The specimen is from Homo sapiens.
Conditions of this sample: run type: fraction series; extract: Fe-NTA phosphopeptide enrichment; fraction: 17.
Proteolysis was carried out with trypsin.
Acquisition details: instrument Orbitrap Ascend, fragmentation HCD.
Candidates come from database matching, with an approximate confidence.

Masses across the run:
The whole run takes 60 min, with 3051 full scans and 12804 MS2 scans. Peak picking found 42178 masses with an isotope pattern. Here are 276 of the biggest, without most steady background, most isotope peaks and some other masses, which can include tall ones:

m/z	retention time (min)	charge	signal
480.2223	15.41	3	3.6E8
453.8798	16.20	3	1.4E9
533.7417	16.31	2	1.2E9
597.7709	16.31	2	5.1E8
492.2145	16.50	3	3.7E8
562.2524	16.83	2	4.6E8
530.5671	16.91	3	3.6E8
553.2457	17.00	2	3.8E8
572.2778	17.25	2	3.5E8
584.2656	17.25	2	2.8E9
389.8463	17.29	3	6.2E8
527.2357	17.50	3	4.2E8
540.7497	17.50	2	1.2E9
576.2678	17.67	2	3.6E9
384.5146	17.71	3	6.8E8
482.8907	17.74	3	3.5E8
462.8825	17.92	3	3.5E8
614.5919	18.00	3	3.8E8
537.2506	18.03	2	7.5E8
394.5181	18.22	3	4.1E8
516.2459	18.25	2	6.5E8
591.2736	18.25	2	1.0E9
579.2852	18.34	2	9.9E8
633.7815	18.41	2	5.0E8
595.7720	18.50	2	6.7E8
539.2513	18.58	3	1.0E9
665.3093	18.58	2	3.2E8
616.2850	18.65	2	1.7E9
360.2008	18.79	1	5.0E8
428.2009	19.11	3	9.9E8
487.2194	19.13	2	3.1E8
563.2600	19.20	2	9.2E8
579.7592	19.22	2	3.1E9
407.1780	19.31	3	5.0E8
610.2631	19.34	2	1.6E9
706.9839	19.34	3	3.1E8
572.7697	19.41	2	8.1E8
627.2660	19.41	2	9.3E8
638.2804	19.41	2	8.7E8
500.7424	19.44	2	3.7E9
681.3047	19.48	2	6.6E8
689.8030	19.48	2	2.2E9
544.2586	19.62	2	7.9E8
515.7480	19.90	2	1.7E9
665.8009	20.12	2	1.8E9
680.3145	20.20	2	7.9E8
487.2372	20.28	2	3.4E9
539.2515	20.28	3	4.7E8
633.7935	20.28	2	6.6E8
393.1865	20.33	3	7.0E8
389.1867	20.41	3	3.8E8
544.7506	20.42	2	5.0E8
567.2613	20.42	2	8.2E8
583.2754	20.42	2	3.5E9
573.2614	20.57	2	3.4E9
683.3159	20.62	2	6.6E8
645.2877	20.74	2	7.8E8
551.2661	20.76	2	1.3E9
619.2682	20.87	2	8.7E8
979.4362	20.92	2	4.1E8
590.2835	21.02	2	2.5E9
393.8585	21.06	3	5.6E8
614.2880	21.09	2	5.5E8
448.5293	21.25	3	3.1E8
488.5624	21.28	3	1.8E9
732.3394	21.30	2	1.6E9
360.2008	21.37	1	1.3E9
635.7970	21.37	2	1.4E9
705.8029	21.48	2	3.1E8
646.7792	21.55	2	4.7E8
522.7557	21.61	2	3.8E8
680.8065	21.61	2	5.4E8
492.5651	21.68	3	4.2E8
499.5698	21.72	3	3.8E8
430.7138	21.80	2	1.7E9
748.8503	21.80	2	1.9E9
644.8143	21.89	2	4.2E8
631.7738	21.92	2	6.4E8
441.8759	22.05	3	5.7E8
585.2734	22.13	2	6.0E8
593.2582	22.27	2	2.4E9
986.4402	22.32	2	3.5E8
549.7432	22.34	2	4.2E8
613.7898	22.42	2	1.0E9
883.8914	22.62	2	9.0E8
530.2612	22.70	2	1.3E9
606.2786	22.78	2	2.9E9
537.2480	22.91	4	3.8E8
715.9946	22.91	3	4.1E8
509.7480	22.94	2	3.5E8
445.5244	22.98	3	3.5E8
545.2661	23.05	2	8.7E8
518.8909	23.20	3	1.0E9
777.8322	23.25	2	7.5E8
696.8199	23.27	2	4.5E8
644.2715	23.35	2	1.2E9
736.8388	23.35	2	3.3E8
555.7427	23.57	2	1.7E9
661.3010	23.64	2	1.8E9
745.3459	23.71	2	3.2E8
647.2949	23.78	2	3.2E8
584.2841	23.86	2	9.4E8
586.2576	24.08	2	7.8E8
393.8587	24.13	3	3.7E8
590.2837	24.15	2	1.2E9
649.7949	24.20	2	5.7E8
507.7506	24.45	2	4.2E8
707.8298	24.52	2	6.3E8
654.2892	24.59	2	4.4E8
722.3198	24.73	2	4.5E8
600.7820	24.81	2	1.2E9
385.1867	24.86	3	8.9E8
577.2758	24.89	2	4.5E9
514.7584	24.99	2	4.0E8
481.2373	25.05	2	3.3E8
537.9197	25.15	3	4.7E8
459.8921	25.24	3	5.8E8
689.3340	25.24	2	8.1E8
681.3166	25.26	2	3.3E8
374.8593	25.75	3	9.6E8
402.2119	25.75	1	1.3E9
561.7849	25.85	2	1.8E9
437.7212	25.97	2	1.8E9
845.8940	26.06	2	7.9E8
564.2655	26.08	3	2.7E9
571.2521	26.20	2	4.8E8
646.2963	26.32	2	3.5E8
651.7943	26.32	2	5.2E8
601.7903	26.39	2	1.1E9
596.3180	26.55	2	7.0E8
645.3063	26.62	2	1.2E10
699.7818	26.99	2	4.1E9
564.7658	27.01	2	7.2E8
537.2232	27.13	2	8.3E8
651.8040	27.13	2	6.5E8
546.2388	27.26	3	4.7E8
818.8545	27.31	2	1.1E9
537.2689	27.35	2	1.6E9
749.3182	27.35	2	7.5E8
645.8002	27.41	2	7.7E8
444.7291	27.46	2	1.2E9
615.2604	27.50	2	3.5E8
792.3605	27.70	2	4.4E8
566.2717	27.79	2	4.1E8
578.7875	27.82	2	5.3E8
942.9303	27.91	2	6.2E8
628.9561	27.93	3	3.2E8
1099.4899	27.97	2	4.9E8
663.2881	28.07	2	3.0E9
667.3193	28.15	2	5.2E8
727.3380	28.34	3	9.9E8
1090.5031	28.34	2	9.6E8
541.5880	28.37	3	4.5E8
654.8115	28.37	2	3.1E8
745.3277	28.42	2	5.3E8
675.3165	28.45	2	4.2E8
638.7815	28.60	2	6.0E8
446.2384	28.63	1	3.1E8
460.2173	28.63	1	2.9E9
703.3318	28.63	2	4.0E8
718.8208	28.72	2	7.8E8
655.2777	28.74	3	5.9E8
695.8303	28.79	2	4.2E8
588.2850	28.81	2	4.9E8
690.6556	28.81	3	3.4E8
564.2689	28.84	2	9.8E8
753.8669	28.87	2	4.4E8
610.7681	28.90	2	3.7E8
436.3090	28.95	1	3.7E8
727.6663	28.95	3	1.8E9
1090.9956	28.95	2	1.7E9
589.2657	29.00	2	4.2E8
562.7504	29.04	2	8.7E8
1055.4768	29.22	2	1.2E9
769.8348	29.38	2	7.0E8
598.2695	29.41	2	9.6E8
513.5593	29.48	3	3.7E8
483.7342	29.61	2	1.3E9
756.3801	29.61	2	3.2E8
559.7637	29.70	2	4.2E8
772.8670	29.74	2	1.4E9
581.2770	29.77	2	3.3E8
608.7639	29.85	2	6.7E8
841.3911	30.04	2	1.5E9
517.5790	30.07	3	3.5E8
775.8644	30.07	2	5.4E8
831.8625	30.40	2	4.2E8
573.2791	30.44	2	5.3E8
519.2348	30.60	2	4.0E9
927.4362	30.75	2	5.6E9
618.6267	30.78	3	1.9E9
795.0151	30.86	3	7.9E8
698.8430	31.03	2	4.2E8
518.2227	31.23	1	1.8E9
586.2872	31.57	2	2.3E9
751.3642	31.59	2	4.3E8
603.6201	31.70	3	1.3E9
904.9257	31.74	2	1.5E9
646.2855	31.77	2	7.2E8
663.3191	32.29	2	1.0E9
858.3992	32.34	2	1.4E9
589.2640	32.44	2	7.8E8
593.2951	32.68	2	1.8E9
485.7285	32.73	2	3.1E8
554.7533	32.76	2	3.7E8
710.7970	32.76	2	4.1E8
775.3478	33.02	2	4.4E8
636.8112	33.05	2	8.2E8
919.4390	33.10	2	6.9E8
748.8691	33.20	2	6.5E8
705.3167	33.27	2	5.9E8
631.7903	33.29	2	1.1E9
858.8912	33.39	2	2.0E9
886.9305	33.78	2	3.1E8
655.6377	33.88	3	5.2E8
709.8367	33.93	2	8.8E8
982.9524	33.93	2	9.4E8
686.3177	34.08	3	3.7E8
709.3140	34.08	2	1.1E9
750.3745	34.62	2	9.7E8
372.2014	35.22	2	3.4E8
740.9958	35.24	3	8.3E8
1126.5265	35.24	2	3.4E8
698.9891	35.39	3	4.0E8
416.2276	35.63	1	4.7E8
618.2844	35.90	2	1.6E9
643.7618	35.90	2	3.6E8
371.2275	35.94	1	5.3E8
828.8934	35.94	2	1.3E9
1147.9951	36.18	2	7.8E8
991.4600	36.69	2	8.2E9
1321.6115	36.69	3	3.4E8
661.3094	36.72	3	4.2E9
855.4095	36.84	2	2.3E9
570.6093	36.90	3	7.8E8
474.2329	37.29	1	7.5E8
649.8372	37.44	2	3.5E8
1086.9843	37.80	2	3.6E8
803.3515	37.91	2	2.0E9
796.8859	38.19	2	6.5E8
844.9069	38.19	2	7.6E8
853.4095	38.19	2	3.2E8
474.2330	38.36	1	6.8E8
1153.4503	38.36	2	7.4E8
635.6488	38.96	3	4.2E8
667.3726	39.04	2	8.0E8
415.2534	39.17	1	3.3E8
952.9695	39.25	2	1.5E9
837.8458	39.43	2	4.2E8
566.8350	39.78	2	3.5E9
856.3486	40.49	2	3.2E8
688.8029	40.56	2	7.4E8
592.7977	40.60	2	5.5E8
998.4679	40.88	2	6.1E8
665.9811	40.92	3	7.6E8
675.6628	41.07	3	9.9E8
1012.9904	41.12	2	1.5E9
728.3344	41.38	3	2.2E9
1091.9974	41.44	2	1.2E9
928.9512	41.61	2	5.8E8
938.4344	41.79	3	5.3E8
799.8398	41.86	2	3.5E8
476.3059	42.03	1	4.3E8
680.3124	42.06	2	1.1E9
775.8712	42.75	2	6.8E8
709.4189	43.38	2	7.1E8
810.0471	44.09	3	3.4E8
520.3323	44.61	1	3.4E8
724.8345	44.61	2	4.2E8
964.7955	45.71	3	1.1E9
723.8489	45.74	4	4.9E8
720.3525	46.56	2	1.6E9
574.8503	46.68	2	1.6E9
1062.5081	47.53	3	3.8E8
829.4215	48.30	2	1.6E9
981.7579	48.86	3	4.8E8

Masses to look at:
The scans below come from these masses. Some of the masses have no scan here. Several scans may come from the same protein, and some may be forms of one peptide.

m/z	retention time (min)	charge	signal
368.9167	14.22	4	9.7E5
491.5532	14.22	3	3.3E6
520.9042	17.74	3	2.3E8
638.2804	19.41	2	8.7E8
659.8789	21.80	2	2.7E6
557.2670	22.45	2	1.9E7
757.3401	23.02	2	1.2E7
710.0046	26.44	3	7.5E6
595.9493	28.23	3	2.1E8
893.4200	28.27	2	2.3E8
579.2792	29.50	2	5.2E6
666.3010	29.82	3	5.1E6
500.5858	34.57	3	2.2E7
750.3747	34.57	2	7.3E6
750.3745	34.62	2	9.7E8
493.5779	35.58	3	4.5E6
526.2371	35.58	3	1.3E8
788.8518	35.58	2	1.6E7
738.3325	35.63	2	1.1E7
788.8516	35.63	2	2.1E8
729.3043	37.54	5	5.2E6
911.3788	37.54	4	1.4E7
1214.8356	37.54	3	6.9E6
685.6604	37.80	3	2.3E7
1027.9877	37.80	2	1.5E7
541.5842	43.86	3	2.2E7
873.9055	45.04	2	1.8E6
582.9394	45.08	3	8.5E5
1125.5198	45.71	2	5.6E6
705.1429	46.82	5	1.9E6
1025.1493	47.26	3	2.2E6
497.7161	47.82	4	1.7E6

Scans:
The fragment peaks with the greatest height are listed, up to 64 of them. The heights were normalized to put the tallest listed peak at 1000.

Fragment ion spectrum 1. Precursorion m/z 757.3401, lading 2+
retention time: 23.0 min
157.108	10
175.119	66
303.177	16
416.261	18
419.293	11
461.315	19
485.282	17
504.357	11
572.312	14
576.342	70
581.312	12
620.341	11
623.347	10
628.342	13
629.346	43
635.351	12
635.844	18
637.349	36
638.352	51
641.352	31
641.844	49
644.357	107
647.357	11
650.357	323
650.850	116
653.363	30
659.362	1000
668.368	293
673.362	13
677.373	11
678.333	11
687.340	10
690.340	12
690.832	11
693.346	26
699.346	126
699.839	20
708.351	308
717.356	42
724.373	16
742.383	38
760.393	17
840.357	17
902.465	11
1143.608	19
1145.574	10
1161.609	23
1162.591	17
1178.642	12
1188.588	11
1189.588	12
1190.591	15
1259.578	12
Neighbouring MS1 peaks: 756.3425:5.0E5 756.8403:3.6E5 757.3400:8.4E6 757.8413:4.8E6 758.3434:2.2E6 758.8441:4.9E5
Match: [TMTpro]-RDS[Phospho]TSS[Phospho]LQR [likely, 80%]; else [TMTpro]-RDS[Phospho]TS[Phospho]SLQR [long shot, 10%]
The doubt is over which residue is modified.
Matched peaks under the best match:
175.12  y1
303.18  y2
416.26  y3
461.32  b1
576.34  b2
157.11  y1-H2O
485.28  y4-H3PO4
572.31  y5-H3PO4
673.36  y6-H3PO4
840.36  y7-H3PO4
708.35  p-H3PO4^2+

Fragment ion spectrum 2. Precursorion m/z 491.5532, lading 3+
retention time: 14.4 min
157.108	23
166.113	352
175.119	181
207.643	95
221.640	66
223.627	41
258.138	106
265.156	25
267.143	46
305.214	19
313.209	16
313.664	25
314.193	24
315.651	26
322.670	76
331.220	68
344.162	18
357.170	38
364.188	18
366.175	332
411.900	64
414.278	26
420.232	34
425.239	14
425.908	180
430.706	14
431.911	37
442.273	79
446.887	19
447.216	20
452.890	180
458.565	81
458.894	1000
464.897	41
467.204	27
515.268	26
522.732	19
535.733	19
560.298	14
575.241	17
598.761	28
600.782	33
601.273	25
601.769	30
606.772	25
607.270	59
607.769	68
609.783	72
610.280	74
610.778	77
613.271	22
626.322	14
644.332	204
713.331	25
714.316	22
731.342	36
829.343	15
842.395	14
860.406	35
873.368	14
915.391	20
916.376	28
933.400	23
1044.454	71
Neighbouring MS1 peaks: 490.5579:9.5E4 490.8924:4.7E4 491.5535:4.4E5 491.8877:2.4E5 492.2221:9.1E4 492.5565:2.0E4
Match: [TMTpro]-HSDTDS[Phospho]DRR [near certain, 99%]
Matched peaks:
175.12  y1
331.22  y2
166.11  y2^2+
223.63  y3^2+
442.27  b1
221.64  b1^2+
265.16  b2^2+
644.33  b3
322.67  b3^2+
860.41  b5
430.71  b5^2+
157.11  y1-H2O
313.21  y2-H2O
314.19  y2-NH3
515.27  y4-H3PO4
258.14  y4-H3PO4^2+
315.65  y5-H3PO4^2+
731.34  y6-H3PO4
366.18  y6-H3PO4^2+
933.40  y8-H3PO4
467.20  y8-H3PO4^2+
626.32  b3-H2O
313.66  b3-H2O^2+
364.19  b4-H2O^2+
842.40  b5-H2O
1044.45  b7-H3PO4
522.73  b7-H3PO4^2+
600.78  b8-H3PO4^2+
414.28  a1
458.89  p-H3PO4^3+
305.21  cleaved tag

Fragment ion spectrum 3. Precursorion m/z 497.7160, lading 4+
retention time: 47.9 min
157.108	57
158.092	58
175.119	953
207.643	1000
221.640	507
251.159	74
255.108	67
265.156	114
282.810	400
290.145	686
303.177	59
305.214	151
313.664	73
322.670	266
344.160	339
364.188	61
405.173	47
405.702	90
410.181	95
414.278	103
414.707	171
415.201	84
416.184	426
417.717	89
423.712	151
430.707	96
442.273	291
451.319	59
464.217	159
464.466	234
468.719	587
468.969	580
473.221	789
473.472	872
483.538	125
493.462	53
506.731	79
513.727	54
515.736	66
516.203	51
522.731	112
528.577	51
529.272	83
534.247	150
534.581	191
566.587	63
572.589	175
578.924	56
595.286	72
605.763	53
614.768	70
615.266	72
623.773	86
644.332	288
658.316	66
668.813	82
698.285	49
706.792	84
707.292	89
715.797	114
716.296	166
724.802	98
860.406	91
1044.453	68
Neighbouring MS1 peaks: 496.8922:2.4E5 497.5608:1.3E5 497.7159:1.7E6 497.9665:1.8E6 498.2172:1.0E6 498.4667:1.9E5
Against scan 2, the neutral mass is about 515.20 Da heavier. Recurring here: that scan's b1, b1^2+, b2^2+, b3, b3^2+, b5, b5^2+ and y1. Shifted by that mass, divided by the ion's charge: that scan's y2^2+ to 423.71 (y6^2+ here).
Match: [TMTpro]-HSDTDS[Phospho]DRREDDR [near certain, 98%]
Matched peaks:
175.12  y1
290.15  y2
405.17  y3
423.71  y6^2+
282.81  y6^3+
442.27  b1
221.64  b1^2+
265.16  b2^2+
644.33  b3
322.67  b3^2+
860.41  b5
430.71  b5^2+
157.11  y1-H2O
158.09  y1-NH3
516.20  y4-H2O
414.71  y6-H2O^2+
415.20  y6-NH3^2+
515.74  y8-H3PO4^2+
623.77  y10-H3PO4^2+
724.80  y12-H3PO4^2+
313.66  b3-H2O^2+
364.19  b4-H2O^2+
1044.45  b7-H3PO4
522.73  b7-H3PO4^2+
414.28  a1
473.22  p-H3PO4^4+
493.46  p-NH3^4+
305.21  cleaved tag
473.47  p-H3PO4^4+ 13C

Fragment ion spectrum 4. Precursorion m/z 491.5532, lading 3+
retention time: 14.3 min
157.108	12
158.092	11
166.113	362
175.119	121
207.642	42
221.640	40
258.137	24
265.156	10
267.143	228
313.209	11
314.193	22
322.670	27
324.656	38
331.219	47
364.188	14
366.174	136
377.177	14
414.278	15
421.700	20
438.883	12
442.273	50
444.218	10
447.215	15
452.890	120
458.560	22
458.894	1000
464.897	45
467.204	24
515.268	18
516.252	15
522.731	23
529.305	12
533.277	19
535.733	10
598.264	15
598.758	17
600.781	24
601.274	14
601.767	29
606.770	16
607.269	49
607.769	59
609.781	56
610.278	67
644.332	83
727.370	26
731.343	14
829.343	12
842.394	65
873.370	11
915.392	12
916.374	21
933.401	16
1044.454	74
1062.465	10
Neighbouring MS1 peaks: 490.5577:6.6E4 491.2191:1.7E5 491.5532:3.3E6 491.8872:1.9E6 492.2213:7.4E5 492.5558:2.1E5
The same precursor as scan 2 and at about the same time. A modification may sit on another residue here, which would move the fragments between the two sites. Shared peaks include scan 2's b1, b1^2+, b2^2+, b3, b3^2+, y1, y2 and y2^2+.
Match: [TMTpro]-HSDT[Phospho]DSDRR [near certain, 99%]
Matched peaks:
175.12  y1
331.22  y2
166.11  y2^2+
533.28  y4
267.14  y4^2+
324.66  y5^2+
442.27  b1
221.64  b1^2+
529.31  b2
265.16  b2^2+
644.33  b3
322.67  b3^2+
157.11  y1-H2O
158.09  y1-NH3
313.21  y2-H2O
314.19  y2-NH3
515.27  y4-H2O
516.25  y4-NH3
258.14  y4-H2O^2+
731.34  y6-H3PO4
366.17  y6-H3PO4^2+
933.40  y8-H3PO4
467.20  y8-H3PO4^2+
727.37  b4-H3PO4
364.19  b4-H3PO4^2+
842.39  b5-H3PO4
421.70  b5-H3PO4^2+
1044.45  b7-H3PO4
522.73  b7-H3PO4^2+
600.78  b8-H3PO4^2+
414.28  a1
458.89  p-H3PO4^3+

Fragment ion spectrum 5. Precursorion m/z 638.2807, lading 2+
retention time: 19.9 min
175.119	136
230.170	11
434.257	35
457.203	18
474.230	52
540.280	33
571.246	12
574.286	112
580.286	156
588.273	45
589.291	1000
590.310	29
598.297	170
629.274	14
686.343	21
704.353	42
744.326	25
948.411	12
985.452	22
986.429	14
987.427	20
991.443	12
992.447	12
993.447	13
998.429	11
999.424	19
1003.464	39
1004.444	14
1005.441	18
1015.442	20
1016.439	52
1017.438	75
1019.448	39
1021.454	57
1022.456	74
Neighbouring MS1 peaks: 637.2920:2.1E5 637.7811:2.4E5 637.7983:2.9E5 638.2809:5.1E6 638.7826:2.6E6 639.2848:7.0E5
Match: [TMTpro]-ESS[Phospho]NPSDR [toss-up, 55%]; else [TMTpro]-ES[Phospho]SNPSDR [toss-up, 40%]
The doubt is over which residue is modified.
Matched peaks under the best match:
175.12  y1
474.23  y4
588.27  y5
434.26  b1
457.20  y4-NH3
571.25  y5-NH3
744.33  y7-H3PO4
590.31  b3-H3PO4
704.35  b4-H3PO4
1003.46  b7-H3PO4
589.29  p-H3PO4^2+
629.27  p-H2O^2+

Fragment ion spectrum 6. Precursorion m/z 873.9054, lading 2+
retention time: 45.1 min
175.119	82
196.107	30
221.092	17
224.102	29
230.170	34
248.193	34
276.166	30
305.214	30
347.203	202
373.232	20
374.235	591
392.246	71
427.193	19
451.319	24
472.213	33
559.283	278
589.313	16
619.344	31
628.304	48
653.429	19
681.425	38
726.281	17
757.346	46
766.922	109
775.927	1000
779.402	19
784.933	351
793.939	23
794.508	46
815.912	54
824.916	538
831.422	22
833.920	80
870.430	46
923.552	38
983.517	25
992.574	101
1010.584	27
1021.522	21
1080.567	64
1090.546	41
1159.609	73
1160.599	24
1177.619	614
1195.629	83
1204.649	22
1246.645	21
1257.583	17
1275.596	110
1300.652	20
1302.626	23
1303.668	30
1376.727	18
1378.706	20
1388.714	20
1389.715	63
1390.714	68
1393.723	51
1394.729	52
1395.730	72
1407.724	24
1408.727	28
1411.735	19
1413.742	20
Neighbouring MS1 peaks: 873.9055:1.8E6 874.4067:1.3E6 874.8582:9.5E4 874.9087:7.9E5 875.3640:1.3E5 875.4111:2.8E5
Match: [TMTpro]-S[Phospho]PPLLES[Phospho]PDATR [near certain, 99%]
Matched peaks:
175.12  y1
276.17  y2
347.20  y3
559.28  y5
726.28  y6
1275.60  y11
472.21  b1
779.40  b4
1021.52  b6
628.30  y6-H3PO4
757.35  y7-H3PO4
870.43  y8-H3PO4
983.52  y9-H3PO4
1080.57  y10-H3PO4
1177.62  y11-H3PO4
1257.58  y11-H2O
589.31  y11-H3PO4^2+
681.43  b4-H3PO4
794.51  b5-H3PO4
923.55  b6-H3PO4
1090.55  b7-H3PO4
1302.63  b9-H3PO4
824.92  p-H3PO4^2+
305.21  cleaved tag

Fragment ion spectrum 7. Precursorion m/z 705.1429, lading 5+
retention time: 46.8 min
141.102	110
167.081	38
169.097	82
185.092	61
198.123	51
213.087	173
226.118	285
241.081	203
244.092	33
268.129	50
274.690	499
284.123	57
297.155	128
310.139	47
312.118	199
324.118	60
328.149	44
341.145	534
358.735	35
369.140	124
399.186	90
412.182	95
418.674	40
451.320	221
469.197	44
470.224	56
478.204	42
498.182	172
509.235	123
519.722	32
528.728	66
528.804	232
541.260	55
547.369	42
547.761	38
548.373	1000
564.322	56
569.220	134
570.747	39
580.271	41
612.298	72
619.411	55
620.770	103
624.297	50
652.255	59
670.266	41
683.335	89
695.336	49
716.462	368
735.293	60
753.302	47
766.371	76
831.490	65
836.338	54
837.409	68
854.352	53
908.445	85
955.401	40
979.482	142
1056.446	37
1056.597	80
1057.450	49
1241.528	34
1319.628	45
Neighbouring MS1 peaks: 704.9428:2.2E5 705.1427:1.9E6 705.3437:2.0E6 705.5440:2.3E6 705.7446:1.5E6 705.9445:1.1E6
Match: [Acetyl]-S[Phospho]EAGEATTTTTTTLPQAPTEAAAAAPQDPAPK[TMTpro] [very likely, 90%]
Matched peaks:
451.32  y1
548.37  y2
274.69  y2^2+
619.41  y3
716.46  y4
358.74  y4^2+
831.49  y5
1056.60  y7
528.80  y7^2+
564.32  y8^2+
241.08  b2-H3PO4
312.12  b3-H3PO4
369.14  b4-H3PO4
498.18  b5-H3PO4
569.22  b6-H3PO4
670.27  b7-H3PO4
141.10  internal-AP-CO
169.10  internal-AP
185.09  internal-DP-CO
198.12  internal-PQ-CO
213.09  internal-DP
226.12  internal-PQ
244.09  internal-QD
284.12  internal-DPA
297.16  internal-PQA
310.14  internal-PTE-H2O
328.15  internal-PTE
341.15  internal-PQD
399.19  internal-APTE
412.18  internal-APQD
470.22  internal-PTEAA
509.24  internal-PQDPA
541.26  internal-PTEAAA
624.30  internal-PQAPTE

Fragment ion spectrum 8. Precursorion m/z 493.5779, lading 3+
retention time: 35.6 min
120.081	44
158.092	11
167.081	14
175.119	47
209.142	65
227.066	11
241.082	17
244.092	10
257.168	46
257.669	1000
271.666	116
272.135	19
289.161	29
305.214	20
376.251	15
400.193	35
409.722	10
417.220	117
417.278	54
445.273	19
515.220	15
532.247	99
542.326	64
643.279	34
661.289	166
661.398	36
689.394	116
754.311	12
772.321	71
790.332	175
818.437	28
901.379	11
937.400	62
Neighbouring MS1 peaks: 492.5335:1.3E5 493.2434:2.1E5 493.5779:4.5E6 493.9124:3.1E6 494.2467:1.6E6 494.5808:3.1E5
Match: [TMTpro]-AS[Dehydrated]PFEEDQNR [very likely, 90%]
Matched peaks:
175.12  y1
289.16  y2
417.22  y3
532.25  y4
661.29  y5
790.33  y6
937.40  y7
376.25  b1
445.27  b2
542.33  b3
689.39  b4
818.44  b5
158.09  y1-NH3
272.14  y2-NH3
400.19  y3-NH3
515.22  y4-NH3
643.28  y5-H2O
772.32  y6-H2O
417.28  a2
661.40  a4
167.08  internal-S[Dehydrated]P
244.09  internal-DQ
120.08  immonium F
305.21  cleaved tag

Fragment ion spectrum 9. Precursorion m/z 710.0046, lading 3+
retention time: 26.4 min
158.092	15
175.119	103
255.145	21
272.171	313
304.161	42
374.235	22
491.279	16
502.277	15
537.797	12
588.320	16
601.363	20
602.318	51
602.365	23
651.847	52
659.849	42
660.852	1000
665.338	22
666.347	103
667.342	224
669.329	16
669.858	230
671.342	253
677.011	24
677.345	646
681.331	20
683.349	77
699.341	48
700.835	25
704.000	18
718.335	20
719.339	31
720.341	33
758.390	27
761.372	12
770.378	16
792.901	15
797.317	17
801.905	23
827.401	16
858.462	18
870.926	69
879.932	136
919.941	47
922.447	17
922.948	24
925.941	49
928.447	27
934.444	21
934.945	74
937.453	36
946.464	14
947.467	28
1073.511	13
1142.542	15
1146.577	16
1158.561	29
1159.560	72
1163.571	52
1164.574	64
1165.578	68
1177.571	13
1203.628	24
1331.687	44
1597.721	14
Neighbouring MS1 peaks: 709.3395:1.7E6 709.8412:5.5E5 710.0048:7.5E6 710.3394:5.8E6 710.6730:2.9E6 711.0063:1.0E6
Match: [TMTpro]-ADREVQAEQPSSSS[Phospho]PR [very likely, 85%]; else [TMTpro]-ADREVQAEQPSS[Phospho]SSPR [long shot, 5%]
The doubt is over which residue is modified.
Matched peaks under the best match:
175.12  y1
272.17  y2
797.32  y7
491.28  b2
502.28  b6^2+
537.80  b7^2+
1203.63  b8
602.32  b8^2+
1331.69  b9
666.35  b9^2+
758.39  b11^2+
801.91  b12^2+
158.09  y1-NH3
255.15  y2-NH3
699.34  y7-H3PO4
827.40  y8-H3PO4
770.38  y14-H3PO4^2+
858.46  b5-NH3
792.90  b12-H2O^2+
879.93  b14-H3PO4^2+
677.35  p-H3PO4^3+
704.00  p-H2O^3+

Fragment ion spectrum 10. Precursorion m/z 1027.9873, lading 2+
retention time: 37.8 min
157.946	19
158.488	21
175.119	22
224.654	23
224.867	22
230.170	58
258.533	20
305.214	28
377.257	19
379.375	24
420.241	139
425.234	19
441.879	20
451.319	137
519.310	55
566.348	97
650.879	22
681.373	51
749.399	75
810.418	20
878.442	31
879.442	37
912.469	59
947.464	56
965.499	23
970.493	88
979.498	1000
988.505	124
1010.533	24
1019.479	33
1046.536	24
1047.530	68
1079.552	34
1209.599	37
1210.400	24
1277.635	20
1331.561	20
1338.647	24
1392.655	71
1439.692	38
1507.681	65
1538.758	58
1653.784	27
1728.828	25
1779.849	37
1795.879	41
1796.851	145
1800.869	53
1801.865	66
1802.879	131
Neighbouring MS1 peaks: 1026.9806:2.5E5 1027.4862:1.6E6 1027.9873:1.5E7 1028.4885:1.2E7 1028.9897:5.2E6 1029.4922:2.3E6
Match: [TMTpro]-DVTEES[Phospho]VTEDDK[TMTpro] [near certain, 99%]
Matched peaks:
451.32  y1
566.35  y2
681.37  y3
810.42  y4
1010.53  y6
420.24  b1
519.31  b2
749.40  b4
878.44  b5
1079.55  y7-H3PO4
947.46  b6-H3PO4
1046.54  b7-H3PO4
1019.48  p-NH3^2+
305.21  cleaved tag

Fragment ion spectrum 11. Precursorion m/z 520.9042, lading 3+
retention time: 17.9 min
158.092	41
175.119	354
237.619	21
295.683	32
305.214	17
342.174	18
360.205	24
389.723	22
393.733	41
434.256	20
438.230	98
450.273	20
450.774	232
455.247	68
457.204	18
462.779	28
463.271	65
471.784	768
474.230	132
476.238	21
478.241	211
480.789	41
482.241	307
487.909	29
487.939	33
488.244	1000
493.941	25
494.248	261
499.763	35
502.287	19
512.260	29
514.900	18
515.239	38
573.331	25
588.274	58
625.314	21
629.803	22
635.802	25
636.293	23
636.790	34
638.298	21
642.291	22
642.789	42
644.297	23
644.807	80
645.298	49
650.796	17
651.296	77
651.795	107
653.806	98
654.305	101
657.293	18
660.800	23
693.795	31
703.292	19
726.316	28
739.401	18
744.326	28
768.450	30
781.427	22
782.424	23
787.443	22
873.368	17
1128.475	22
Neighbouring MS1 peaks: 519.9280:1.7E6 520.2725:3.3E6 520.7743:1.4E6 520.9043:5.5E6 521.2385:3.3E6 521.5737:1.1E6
Match: [TMTpro]-ERESS[Phospho]NPSDR [likely, 80%]; else [TMTpro]-ERES[Phospho]SNPSDR [long shot, 20%]
The doubt is over which residue is modified.
Matched peaks under the best match:
175.12  y1
474.23  y4
237.62  y4^2+
588.27  y5
434.26  b1
295.68  b2^2+
360.21  b3^2+
693.80  b9^2+
158.09  y1-NH3
457.20  y4-NH3
657.29  y6-H3PO4
744.33  y7-H3PO4
873.37  y8-H3PO4
515.24  y9-H3PO4^2+
573.33  b2-NH3
438.23  b5-H3PO4^2+
644.81  b9-H3PO4^2+
488.24  p-H3PO4^3+
514.90  p-H2O^3+
305.21  cleaved tag

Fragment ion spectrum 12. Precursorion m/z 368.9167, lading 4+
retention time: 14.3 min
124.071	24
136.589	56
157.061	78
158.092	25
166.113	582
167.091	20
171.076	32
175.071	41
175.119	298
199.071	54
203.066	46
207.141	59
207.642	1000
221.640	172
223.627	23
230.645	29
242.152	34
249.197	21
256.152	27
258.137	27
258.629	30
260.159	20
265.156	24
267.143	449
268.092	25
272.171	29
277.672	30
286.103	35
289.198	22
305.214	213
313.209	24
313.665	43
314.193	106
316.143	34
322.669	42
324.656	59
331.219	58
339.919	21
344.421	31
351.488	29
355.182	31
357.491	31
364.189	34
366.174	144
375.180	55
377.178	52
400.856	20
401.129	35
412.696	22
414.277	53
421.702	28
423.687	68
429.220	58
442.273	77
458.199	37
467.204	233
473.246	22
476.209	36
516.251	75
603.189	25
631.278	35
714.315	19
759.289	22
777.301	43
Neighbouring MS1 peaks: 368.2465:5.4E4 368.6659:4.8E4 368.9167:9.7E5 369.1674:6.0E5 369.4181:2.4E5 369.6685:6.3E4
Same neutral mass as scan 2, in a different charge state and at about the same time. A modification may sit on another residue here, which would move the fragments between the two sites. Recurring here: that scan's b1, b1^2+, b2^2+, b3^2+, y1, y2, y2^2+ and y3^2+.
Match: [TMTpro]-HSDT[Phospho]DSDRR [likely, 80%]; else [TMTpro]-HS[Phospho]DTDSDRR [long shot, 20%]
The doubt is over which residue is modified.
Matched peaks under the best match:
175.12  y1
331.22  y2
166.11  y2^2+
223.63  y3^2+
267.14  y4^2+
324.66  y5^2+
442.27  b1
221.64  b1^2+
265.16  b2^2+
322.67  b3^2+
158.09  y1-NH3
313.21  y2-H2O
314.19  y2-NH3
429.22  y3-NH3
516.25  y4-NH3
258.14  y4-H2O^2+
258.63  y4-NH3^2+
631.28  y5-NH3
316.14  y5-NH3^2+
366.17  y6-H3PO4^2+
423.69  y7-H3PO4^2+
467.20  y8-H3PO4^2+
256.15  b2-H2O^2+
313.67  b3-H2O^2+
364.19  b4-H3PO4^2+
421.70  b5-H3PO4^2+
414.28  a1
344.42  p-H3PO4^4+
175.07  internal-SD-CO
203.07  internal-SD
305.21  cleaved tag

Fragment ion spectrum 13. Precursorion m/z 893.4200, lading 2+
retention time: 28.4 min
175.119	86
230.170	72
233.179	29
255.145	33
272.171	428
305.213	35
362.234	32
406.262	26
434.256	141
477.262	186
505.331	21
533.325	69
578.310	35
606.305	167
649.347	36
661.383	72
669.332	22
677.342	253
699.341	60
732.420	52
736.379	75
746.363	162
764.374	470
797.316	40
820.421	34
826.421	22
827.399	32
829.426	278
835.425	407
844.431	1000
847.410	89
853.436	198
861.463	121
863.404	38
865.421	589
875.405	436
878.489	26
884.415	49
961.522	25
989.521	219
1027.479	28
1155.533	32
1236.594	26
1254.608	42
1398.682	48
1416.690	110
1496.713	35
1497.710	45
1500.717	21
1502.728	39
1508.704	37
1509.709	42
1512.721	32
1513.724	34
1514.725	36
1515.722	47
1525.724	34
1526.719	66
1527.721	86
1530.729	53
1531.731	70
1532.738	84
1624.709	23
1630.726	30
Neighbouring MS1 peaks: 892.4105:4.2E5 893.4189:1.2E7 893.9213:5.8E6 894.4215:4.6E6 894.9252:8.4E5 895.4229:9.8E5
Relative to scan 9, the neutral mass is about 342.17 Da lighter. The peaks in common include that scan's y1, y2 and y7. Moved by the same mass: that scan's b8 to 861.46 (b5 here), b9 to 989.52 (b6 here).
Match: [TMTpro]-EVQAEQPSSSS[Phospho]PR [very likely, 85%]
Matched peaks:
175.12  y1
272.17  y2
797.32  y7
434.26  b1
533.33  b2
661.38  b3
732.42  b4
861.46  b5
989.52  b6
255.15  y2-NH3
699.34  y7-H3PO4
827.40  y8-H3PO4
1027.48  y10-H3PO4
1155.53  y11-H3PO4
1254.61  y12-H3PO4
1416.69  b11-H3PO4
406.26  a1
505.33  a2
961.52  a6
844.43  p-H3PO4^2+
884.42  p-H2O^2+
305.21  cleaved tag

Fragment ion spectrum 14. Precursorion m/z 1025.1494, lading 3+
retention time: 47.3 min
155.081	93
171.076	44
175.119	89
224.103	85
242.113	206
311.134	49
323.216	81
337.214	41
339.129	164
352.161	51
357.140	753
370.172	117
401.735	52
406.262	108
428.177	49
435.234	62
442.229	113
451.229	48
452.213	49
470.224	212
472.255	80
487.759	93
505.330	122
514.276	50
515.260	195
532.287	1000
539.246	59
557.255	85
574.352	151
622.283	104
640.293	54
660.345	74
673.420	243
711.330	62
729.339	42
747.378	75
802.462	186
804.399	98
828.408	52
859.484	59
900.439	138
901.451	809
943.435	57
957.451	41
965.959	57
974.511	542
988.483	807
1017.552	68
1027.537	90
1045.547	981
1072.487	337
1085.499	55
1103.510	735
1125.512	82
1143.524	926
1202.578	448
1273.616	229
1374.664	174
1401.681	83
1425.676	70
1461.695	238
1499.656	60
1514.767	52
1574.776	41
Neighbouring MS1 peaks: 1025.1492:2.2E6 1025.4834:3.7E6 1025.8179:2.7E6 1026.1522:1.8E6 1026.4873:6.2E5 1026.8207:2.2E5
Match: [TMTpro]-TVS[Phospho]VEGDAPGSDLSTAVDSPGSQPPYR [near certain, 99%]
Matched peaks:
175.12  y1
435.23  y3
532.29  y4
660.35  y5
747.38  y6
804.40  y7
901.45  y8
451.23  y8^2+
988.48  y9
1103.51  y10
1202.58  y11
1273.62  y12
1374.66  y13
1461.70  y14
1574.78  y15
965.96  y19^2+
406.26  b1
505.33  b2
900.44  b5
957.45  b6
1072.49  b7
1143.52  b8
1499.66  b12
514.28  y4-H2O
515.26  y4-NH3
442.23  y8-H2O^2+
1085.50  y10-H2O
574.35  b3-H3PO4
673.42  b4-H3PO4
802.46  b5-H3PO4
859.48  b6-H3PO4
974.51  b7-H3PO4
1045.55  b8-H3PO4
1125.51  b8-H2O
1401.68  b12-H3PO4
1514.77  b13-H3PO4
155.08  internal-PG
224.10  internal-PGS-H2O
242.11  internal-PGS
357.14  internal-PGSD
370.17  internal-PGSQ
470.22  internal-PGSDL
557.26  internal-PGSDLS

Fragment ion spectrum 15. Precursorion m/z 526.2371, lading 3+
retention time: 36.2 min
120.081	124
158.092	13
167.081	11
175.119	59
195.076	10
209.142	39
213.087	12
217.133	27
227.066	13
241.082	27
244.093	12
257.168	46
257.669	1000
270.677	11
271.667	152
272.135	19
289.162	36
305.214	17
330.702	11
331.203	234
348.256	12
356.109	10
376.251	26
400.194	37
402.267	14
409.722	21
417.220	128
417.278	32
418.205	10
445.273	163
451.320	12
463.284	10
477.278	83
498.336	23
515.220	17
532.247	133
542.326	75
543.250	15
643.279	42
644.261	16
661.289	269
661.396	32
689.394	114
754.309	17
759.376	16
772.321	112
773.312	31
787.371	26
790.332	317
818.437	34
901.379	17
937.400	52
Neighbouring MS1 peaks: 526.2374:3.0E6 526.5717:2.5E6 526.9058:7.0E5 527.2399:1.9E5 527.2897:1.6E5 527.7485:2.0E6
Compared with scan 8, the neutral mass is about 97.98 Da heavier. The peaks in common include scan 8's b1, y1, y2, y3, y4, y5, y6 and y7. Shifted by that mass: that scan's b2 to 543.25, b4 to 787.37.
Match: [TMTpro]-AS[Phospho]PFEEDQNR [near certain, 99%]
Matched peaks:
175.12  y1
289.16  y2
417.22  y3
532.25  y4
661.29  y5
790.33  y6
937.40  y7
376.25  b1
543.25  b2
787.37  b4
158.09  y1-NH3
272.14  y2-NH3
400.19  y3-NH3
515.22  y4-NH3
643.28  y5-H2O
644.26  y5-NH3
772.32  y6-H2O
773.31  y6-NH3
445.27  b2-H3PO4
542.33  b3-H3PO4
689.39  b4-H3PO4
818.44  b5-H3PO4
348.26  a1
759.38  a4
244.09  internal-DQ
120.08  immonium F
305.21  cleaved tag

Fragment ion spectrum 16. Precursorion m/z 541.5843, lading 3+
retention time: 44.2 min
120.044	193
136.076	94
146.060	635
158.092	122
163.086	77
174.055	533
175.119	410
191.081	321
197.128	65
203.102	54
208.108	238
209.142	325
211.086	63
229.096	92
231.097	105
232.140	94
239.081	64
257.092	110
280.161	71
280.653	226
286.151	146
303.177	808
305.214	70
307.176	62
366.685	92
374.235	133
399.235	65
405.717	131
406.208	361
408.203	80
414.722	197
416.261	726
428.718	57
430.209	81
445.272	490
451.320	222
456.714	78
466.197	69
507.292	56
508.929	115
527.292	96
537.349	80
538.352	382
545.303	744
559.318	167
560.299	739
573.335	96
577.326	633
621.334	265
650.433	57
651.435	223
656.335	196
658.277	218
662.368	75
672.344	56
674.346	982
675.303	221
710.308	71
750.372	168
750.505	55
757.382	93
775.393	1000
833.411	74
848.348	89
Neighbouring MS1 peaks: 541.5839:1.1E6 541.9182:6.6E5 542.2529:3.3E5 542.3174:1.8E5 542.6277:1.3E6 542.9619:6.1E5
Match: no peptide assigned

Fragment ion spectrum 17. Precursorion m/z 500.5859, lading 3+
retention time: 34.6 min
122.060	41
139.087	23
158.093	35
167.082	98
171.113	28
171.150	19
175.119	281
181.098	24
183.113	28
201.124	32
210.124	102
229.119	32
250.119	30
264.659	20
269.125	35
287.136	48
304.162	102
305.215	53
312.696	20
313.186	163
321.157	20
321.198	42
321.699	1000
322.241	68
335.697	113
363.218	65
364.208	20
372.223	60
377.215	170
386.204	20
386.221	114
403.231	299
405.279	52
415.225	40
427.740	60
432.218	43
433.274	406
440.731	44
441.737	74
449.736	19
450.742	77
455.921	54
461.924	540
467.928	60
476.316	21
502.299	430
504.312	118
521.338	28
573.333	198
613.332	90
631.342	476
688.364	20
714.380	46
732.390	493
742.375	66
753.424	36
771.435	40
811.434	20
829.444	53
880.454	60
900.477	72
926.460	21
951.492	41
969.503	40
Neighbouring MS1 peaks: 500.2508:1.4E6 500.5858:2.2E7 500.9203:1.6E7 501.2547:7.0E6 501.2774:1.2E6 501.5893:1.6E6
Match: [TMTpro]-QAS[Phospho]PTEVVER [near certain, 99%]
Matched peaks:
175.12  y1
304.16  y2
403.23  y3
502.30  y4
631.34  y5
732.39  y6
829.44  y7
415.23  y7^2+
433.27  b1
504.31  b2
158.09  y1-NH3
287.14  y2-NH3
386.20  y3-NH3
613.33  y5-H2O
714.38  y6-H2O
811.43  y7-H2O
449.74  y8-H3PO4^2+
969.50  y9-H3PO4
573.33  b3-H3PO4
771.44  b5-H3PO4
900.48  b6-H3PO4
405.28  a1
476.32  a2
467.93  p-H3PO4^3+
201.12  internal-EV-CO
229.12  internal-EV
305.22  cleaved tag

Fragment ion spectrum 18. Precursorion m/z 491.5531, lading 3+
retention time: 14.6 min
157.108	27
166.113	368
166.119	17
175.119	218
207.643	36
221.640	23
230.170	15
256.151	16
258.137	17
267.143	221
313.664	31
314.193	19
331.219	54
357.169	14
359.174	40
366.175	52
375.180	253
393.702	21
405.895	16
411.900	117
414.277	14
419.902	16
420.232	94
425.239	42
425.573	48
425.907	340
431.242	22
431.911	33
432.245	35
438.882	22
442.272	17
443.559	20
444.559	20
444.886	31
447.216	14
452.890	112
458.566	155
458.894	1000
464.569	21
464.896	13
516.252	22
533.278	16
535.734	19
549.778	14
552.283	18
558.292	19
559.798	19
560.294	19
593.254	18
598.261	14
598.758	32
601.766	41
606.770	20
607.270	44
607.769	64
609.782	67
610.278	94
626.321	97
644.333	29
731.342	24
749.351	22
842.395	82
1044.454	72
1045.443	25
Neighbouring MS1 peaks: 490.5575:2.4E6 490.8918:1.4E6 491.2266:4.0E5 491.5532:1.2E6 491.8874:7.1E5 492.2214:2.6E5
The same precursor as scan 2 and at about the same time. A modification may sit on another residue here, which would move the fragments between the two sites. Recurring here: that scan's b1, b1^2+, y1, y2 and y2^2+.
Match: [TMTpro]-HS[Phospho]DTDSDRR [near certain, 98%]
Matched peaks:
175.12  y1
331.22  y2
166.11  y2^2+
533.28  y4
267.14  y4^2+
749.35  y6
375.18  y6^2+
442.27  b1
221.64  b1^2+
157.11  y1-H2O
314.19  y2-NH3
516.25  y4-NH3
258.14  y4-H2O^2+
731.34  y6-H2O
366.18  y6-H2O^2+
256.15  b2-H3PO4^2+
626.32  b3-H3PO4
313.66  b3-H3PO4^2+
842.40  b5-H3PO4
1044.45  b7-H3PO4
414.28  a1
458.89  p-H3PO4^3+

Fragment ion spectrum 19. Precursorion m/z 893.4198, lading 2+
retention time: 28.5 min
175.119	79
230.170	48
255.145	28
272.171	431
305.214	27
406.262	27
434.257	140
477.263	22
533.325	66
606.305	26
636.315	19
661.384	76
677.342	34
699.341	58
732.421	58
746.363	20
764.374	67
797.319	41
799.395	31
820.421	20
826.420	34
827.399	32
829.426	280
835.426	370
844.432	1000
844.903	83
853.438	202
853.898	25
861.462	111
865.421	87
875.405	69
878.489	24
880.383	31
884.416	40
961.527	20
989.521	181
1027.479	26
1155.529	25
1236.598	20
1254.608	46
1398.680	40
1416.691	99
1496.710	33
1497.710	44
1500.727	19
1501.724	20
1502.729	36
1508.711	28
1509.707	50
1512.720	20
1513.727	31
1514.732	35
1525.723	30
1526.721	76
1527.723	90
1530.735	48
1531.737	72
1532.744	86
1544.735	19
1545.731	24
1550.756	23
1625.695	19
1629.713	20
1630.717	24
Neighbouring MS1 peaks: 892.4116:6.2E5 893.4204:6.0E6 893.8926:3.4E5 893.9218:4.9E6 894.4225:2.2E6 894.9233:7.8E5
Same precursor as scan 13 and at about the same time. Shared peaks include that scan's b2, b3, b4, b5, b6, y1, y2 and y7.
Match: [TMTpro]-EVQAEQPSSSS[Phospho]PR [very likely, 85%]
Matched peaks:
175.12  y1
272.17  y2
797.32  y7
434.26  b1
533.33  b2
661.38  b3
732.42  b4
861.46  b5
989.52  b6
255.15  y2-NH3
699.34  y7-H3PO4
827.40  y8-H3PO4
1027.48  y10-H3PO4
1155.53  y11-H3PO4
1254.61  y12-H3PO4
1416.69  b11-H3PO4
406.26  a1
961.53  a6
844.43  p-H3PO4^2+
884.42  p-H2O^2+
305.21  cleaved tag

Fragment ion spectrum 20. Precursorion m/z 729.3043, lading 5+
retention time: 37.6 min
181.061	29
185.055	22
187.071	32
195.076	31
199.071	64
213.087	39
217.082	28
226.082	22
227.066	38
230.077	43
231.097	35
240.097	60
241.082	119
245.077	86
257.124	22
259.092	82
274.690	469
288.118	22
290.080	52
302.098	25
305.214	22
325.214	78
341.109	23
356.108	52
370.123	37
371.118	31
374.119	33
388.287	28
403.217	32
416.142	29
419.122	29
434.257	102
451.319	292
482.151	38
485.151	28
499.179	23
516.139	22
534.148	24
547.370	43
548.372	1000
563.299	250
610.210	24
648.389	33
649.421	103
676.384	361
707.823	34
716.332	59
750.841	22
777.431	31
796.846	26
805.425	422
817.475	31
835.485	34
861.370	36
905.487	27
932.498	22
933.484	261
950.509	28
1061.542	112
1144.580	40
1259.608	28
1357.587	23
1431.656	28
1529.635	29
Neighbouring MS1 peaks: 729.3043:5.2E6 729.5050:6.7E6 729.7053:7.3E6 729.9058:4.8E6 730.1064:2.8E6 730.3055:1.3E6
Match: [TMTpro]-EELEQQT[Phospho]DGDC[Carbamidomethyl]EEDEEEENDGETPK[TMTpro] [near certain, 99%]
Matched peaks:
451.32  y1
548.37  y2
274.69  y2^2+
649.42  y3
325.21  y3^2+
835.49  y5
950.51  y6
434.26  b1
563.30  b2
676.38  b3
805.43  b4
933.48  b5
1061.54  b6
1357.59  b8
1529.64  b10
817.48  y5-H2O
932.50  y6-H2O
1144.58  b7-H3PO4
1259.61  b8-H3PO4
1431.66  b10-H3PO4
648.39  a3
777.43  a4
905.49  a5
187.07  internal-GE
213.09  internal-ET-H2O
217.08  internal-ED-CO
227.07  internal-ED-H2O
230.08  internal-ND
231.10  internal-ET
241.08  internal-EE-H2O
245.08  internal-ED
257.12  internal-QQ
259.09  internal-EE
288.12  internal-GET
290.08  internal-C[Carbamidomethyl]E
302.10  internal-DGE
356.11  internal-EED-H2O
374.12  internal-EED
416.14  internal-ENDG
419.12  internal-C[Carbamidomethyl]EE
534.15  internal-DC[Carbamidomethyl]EE
305.21  cleaved tag

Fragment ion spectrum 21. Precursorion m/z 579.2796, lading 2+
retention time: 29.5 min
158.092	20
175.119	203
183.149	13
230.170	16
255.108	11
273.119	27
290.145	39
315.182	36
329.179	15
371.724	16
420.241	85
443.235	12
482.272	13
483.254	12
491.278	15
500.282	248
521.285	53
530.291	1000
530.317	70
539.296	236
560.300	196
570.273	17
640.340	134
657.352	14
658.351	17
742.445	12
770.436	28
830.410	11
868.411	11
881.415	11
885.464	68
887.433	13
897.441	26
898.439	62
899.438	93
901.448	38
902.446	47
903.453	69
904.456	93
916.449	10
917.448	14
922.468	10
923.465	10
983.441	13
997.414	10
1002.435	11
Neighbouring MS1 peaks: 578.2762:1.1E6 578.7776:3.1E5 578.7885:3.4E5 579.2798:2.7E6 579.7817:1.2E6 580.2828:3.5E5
Match: [TMTpro]-S[Phospho]GEPLDR [near certain, 99%]
Matched peaks:
175.12  y1
290.15  y2
500.28  y4
868.41  b5
983.44  b6
158.09  y1-NH3
273.12  y2-NH3
482.27  y4-H2O
483.25  y4-NH3
560.30  b3-H3PO4
657.35  b4-H3PO4
770.44  b5-H3PO4
885.46  b6-H3PO4
530.29  p-H3PO4^2+
570.27  p-H2O^2+

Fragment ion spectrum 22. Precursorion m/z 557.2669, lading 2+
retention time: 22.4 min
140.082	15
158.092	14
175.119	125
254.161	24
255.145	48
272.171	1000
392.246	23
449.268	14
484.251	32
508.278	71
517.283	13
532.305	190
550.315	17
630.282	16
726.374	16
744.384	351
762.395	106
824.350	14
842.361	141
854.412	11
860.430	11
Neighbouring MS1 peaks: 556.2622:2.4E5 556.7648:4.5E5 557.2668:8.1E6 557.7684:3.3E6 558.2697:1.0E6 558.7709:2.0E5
Match: [TMTpro]-SGT[Phospho]PDPR [near certain, 99%]
Matched peaks:
175.12  y1
272.17  y2
484.25  y4
392.25  b1
449.27  b2
630.28  b3
842.36  b5
158.09  y1-NH3
254.16  y2-H2O
255.15  y2-NH3
532.31  b3-H3PO4
744.38  b5-H3PO4
824.35  b5-H2O
508.28  p-H3PO4^2+

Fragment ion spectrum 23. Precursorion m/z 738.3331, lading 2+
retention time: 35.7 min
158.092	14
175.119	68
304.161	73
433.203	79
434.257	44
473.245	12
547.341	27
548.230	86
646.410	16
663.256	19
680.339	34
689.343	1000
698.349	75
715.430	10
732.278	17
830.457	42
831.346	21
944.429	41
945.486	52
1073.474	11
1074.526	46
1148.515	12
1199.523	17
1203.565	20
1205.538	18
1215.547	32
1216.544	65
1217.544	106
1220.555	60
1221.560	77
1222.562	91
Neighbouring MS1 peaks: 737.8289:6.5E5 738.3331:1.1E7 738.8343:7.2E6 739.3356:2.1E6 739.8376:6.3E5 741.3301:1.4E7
Match: [TMTpro]-ELVS[Phospho]DDEER [near certain, 99%]
Matched peaks:
175.12  y1
304.16  y2
433.20  y3
548.23  y4
663.26  y5
434.26  b1
547.34  b2
646.41  b3
158.09  y1-NH3
732.28  y6-H3PO4
831.35  y7-H3PO4
944.43  y8-H3PO4
715.43  b4-H3PO4
830.46  b5-H3PO4
945.49  b6-H3PO4
1074.53  b7-H3PO4
1203.57  b8-H3PO4
689.34  p-H3PO4^2+

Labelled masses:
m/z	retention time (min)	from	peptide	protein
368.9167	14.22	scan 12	[TMTpro]-HSDT[Phospho]DSDRR (site uncertain)	SEC62
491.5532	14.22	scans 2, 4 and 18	[TMTpro]-HSDT[Phospho]DSDRR	SEC62
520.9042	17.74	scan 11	[TMTpro]-ERESS[Phospho]NPSDR (site uncertain)	RBMX2
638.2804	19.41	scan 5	[TMTpro]-ESS[Phospho]NPSDR (site uncertain)	RBMX2
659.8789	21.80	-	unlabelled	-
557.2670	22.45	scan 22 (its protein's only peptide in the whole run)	[TMTpro]-SGT[Phospho]PDPR	UVSSA (rests on one peptide)
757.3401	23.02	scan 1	[TMTpro]-RDS[Phospho]TSS[Phospho]LQR (site uncertain)	RHBDF1
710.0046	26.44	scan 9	[TMTpro]-ADREVQAEQPSSSS[Phospho]PR (site uncertain)	RBMX2
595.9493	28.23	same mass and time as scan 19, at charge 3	[TMTpro]-EVQAEQPSSSS[Phospho]PR	RBMX2
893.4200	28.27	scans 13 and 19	[TMTpro]-EVQAEQPSSSS[Phospho]PR	RBMX2
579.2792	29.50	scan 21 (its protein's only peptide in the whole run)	[TMTpro]-S[Phospho]GEPLDR	GTPBP3 (rests on one peptide)
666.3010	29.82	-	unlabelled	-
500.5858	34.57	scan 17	[TMTpro]-QAS[Phospho]PTEVVER	PUM2
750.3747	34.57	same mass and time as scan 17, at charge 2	[TMTpro]-QAS[Phospho]PTEVVER	PUM2
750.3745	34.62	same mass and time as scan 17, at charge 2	[TMTpro]-QAS[Phospho]PTEVVER	PUM2
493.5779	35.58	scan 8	[TMTpro]-AS[Dehydrated]PFEEDQNR	PUM2
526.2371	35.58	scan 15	[TMTpro]-AS[Phospho]PFEEDQNR	PUM2
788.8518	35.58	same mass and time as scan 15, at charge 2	[TMTpro]-AS[Phospho]PFEEDQNR	PUM2
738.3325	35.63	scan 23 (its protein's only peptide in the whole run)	[TMTpro]-ELVS[Phospho]DDEER	BRCA1 (rests on one peptide)
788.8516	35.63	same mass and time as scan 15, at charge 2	[TMTpro]-AS[Phospho]PFEEDQNR	PUM2
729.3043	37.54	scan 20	[TMTpro]-EELEQQT[Phospho]DGDC[Carbamidomethyl]EEDEEEENDGETPK[TMTpro]	SEC62
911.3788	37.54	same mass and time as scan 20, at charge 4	[TMTpro]-EELEQQT[Phospho]DGDC[Carbamidomethyl]EEDEEEENDGETPK[TMTpro]	SEC62
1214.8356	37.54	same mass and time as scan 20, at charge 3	[TMTpro]-EELEQQT[Phospho]DGDC[Carbamidomethyl]EEDEEEENDGETPK[TMTpro]	SEC62
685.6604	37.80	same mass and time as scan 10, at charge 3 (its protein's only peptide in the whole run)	[TMTpro]-DVTEES[Phospho]VTEDDK[TMTpro]	OCC1 (rests on one peptide)
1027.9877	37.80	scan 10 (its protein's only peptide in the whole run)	[TMTpro]-DVTEES[Phospho]VTEDDK[TMTpro]	OCC1 (rests on one peptide)
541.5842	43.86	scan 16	unlabelled	-
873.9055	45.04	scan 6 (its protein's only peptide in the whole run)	[TMTpro]-S[Phospho]PPLLES[Phospho]PDATR	SNX17 (rests on one peptide)
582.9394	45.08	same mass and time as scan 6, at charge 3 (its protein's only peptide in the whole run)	[TMTpro]-S[Phospho]PPLLES[Phospho]PDATR	SNX17 (rests on one peptide)
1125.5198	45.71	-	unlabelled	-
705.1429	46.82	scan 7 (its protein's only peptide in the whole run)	[Acetyl]-S[Phospho]EAGEATTTTTTTLPQAPTEAAAAAPQDPAPK[TMTpro]	YBX3 (rests on one peptide)
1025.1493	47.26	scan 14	[TMTpro]-TVS[Phospho]VEGDAPGSDLSTAVDSPGSQPPYR	IQSEC2
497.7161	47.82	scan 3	[TMTpro]-HSDTDS[Phospho]DRREDDR	SEC62

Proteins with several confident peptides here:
- Scans 2, 3, 4, 12, 18 and 20: 3 peptides of Translocation protein SEC62 (SEC62, Q99442). These scans cover residues 340-352 and 369-393 of its 399 residues.
- Scans 5, 9, 11, 13 and 19: 4 peptides of RNA-binding motif protein, X-linked 2 (RBMX2, Q9Y388). These scans cover residues 175-190 and 310-319 of its 322 residues.
- Scans 8, 15 and 17: 2 peptides of Pumilio homolog 2 (PUM2, Q8TB72). These scans cover residues 135-144 and 180-189 of its 1066 residues.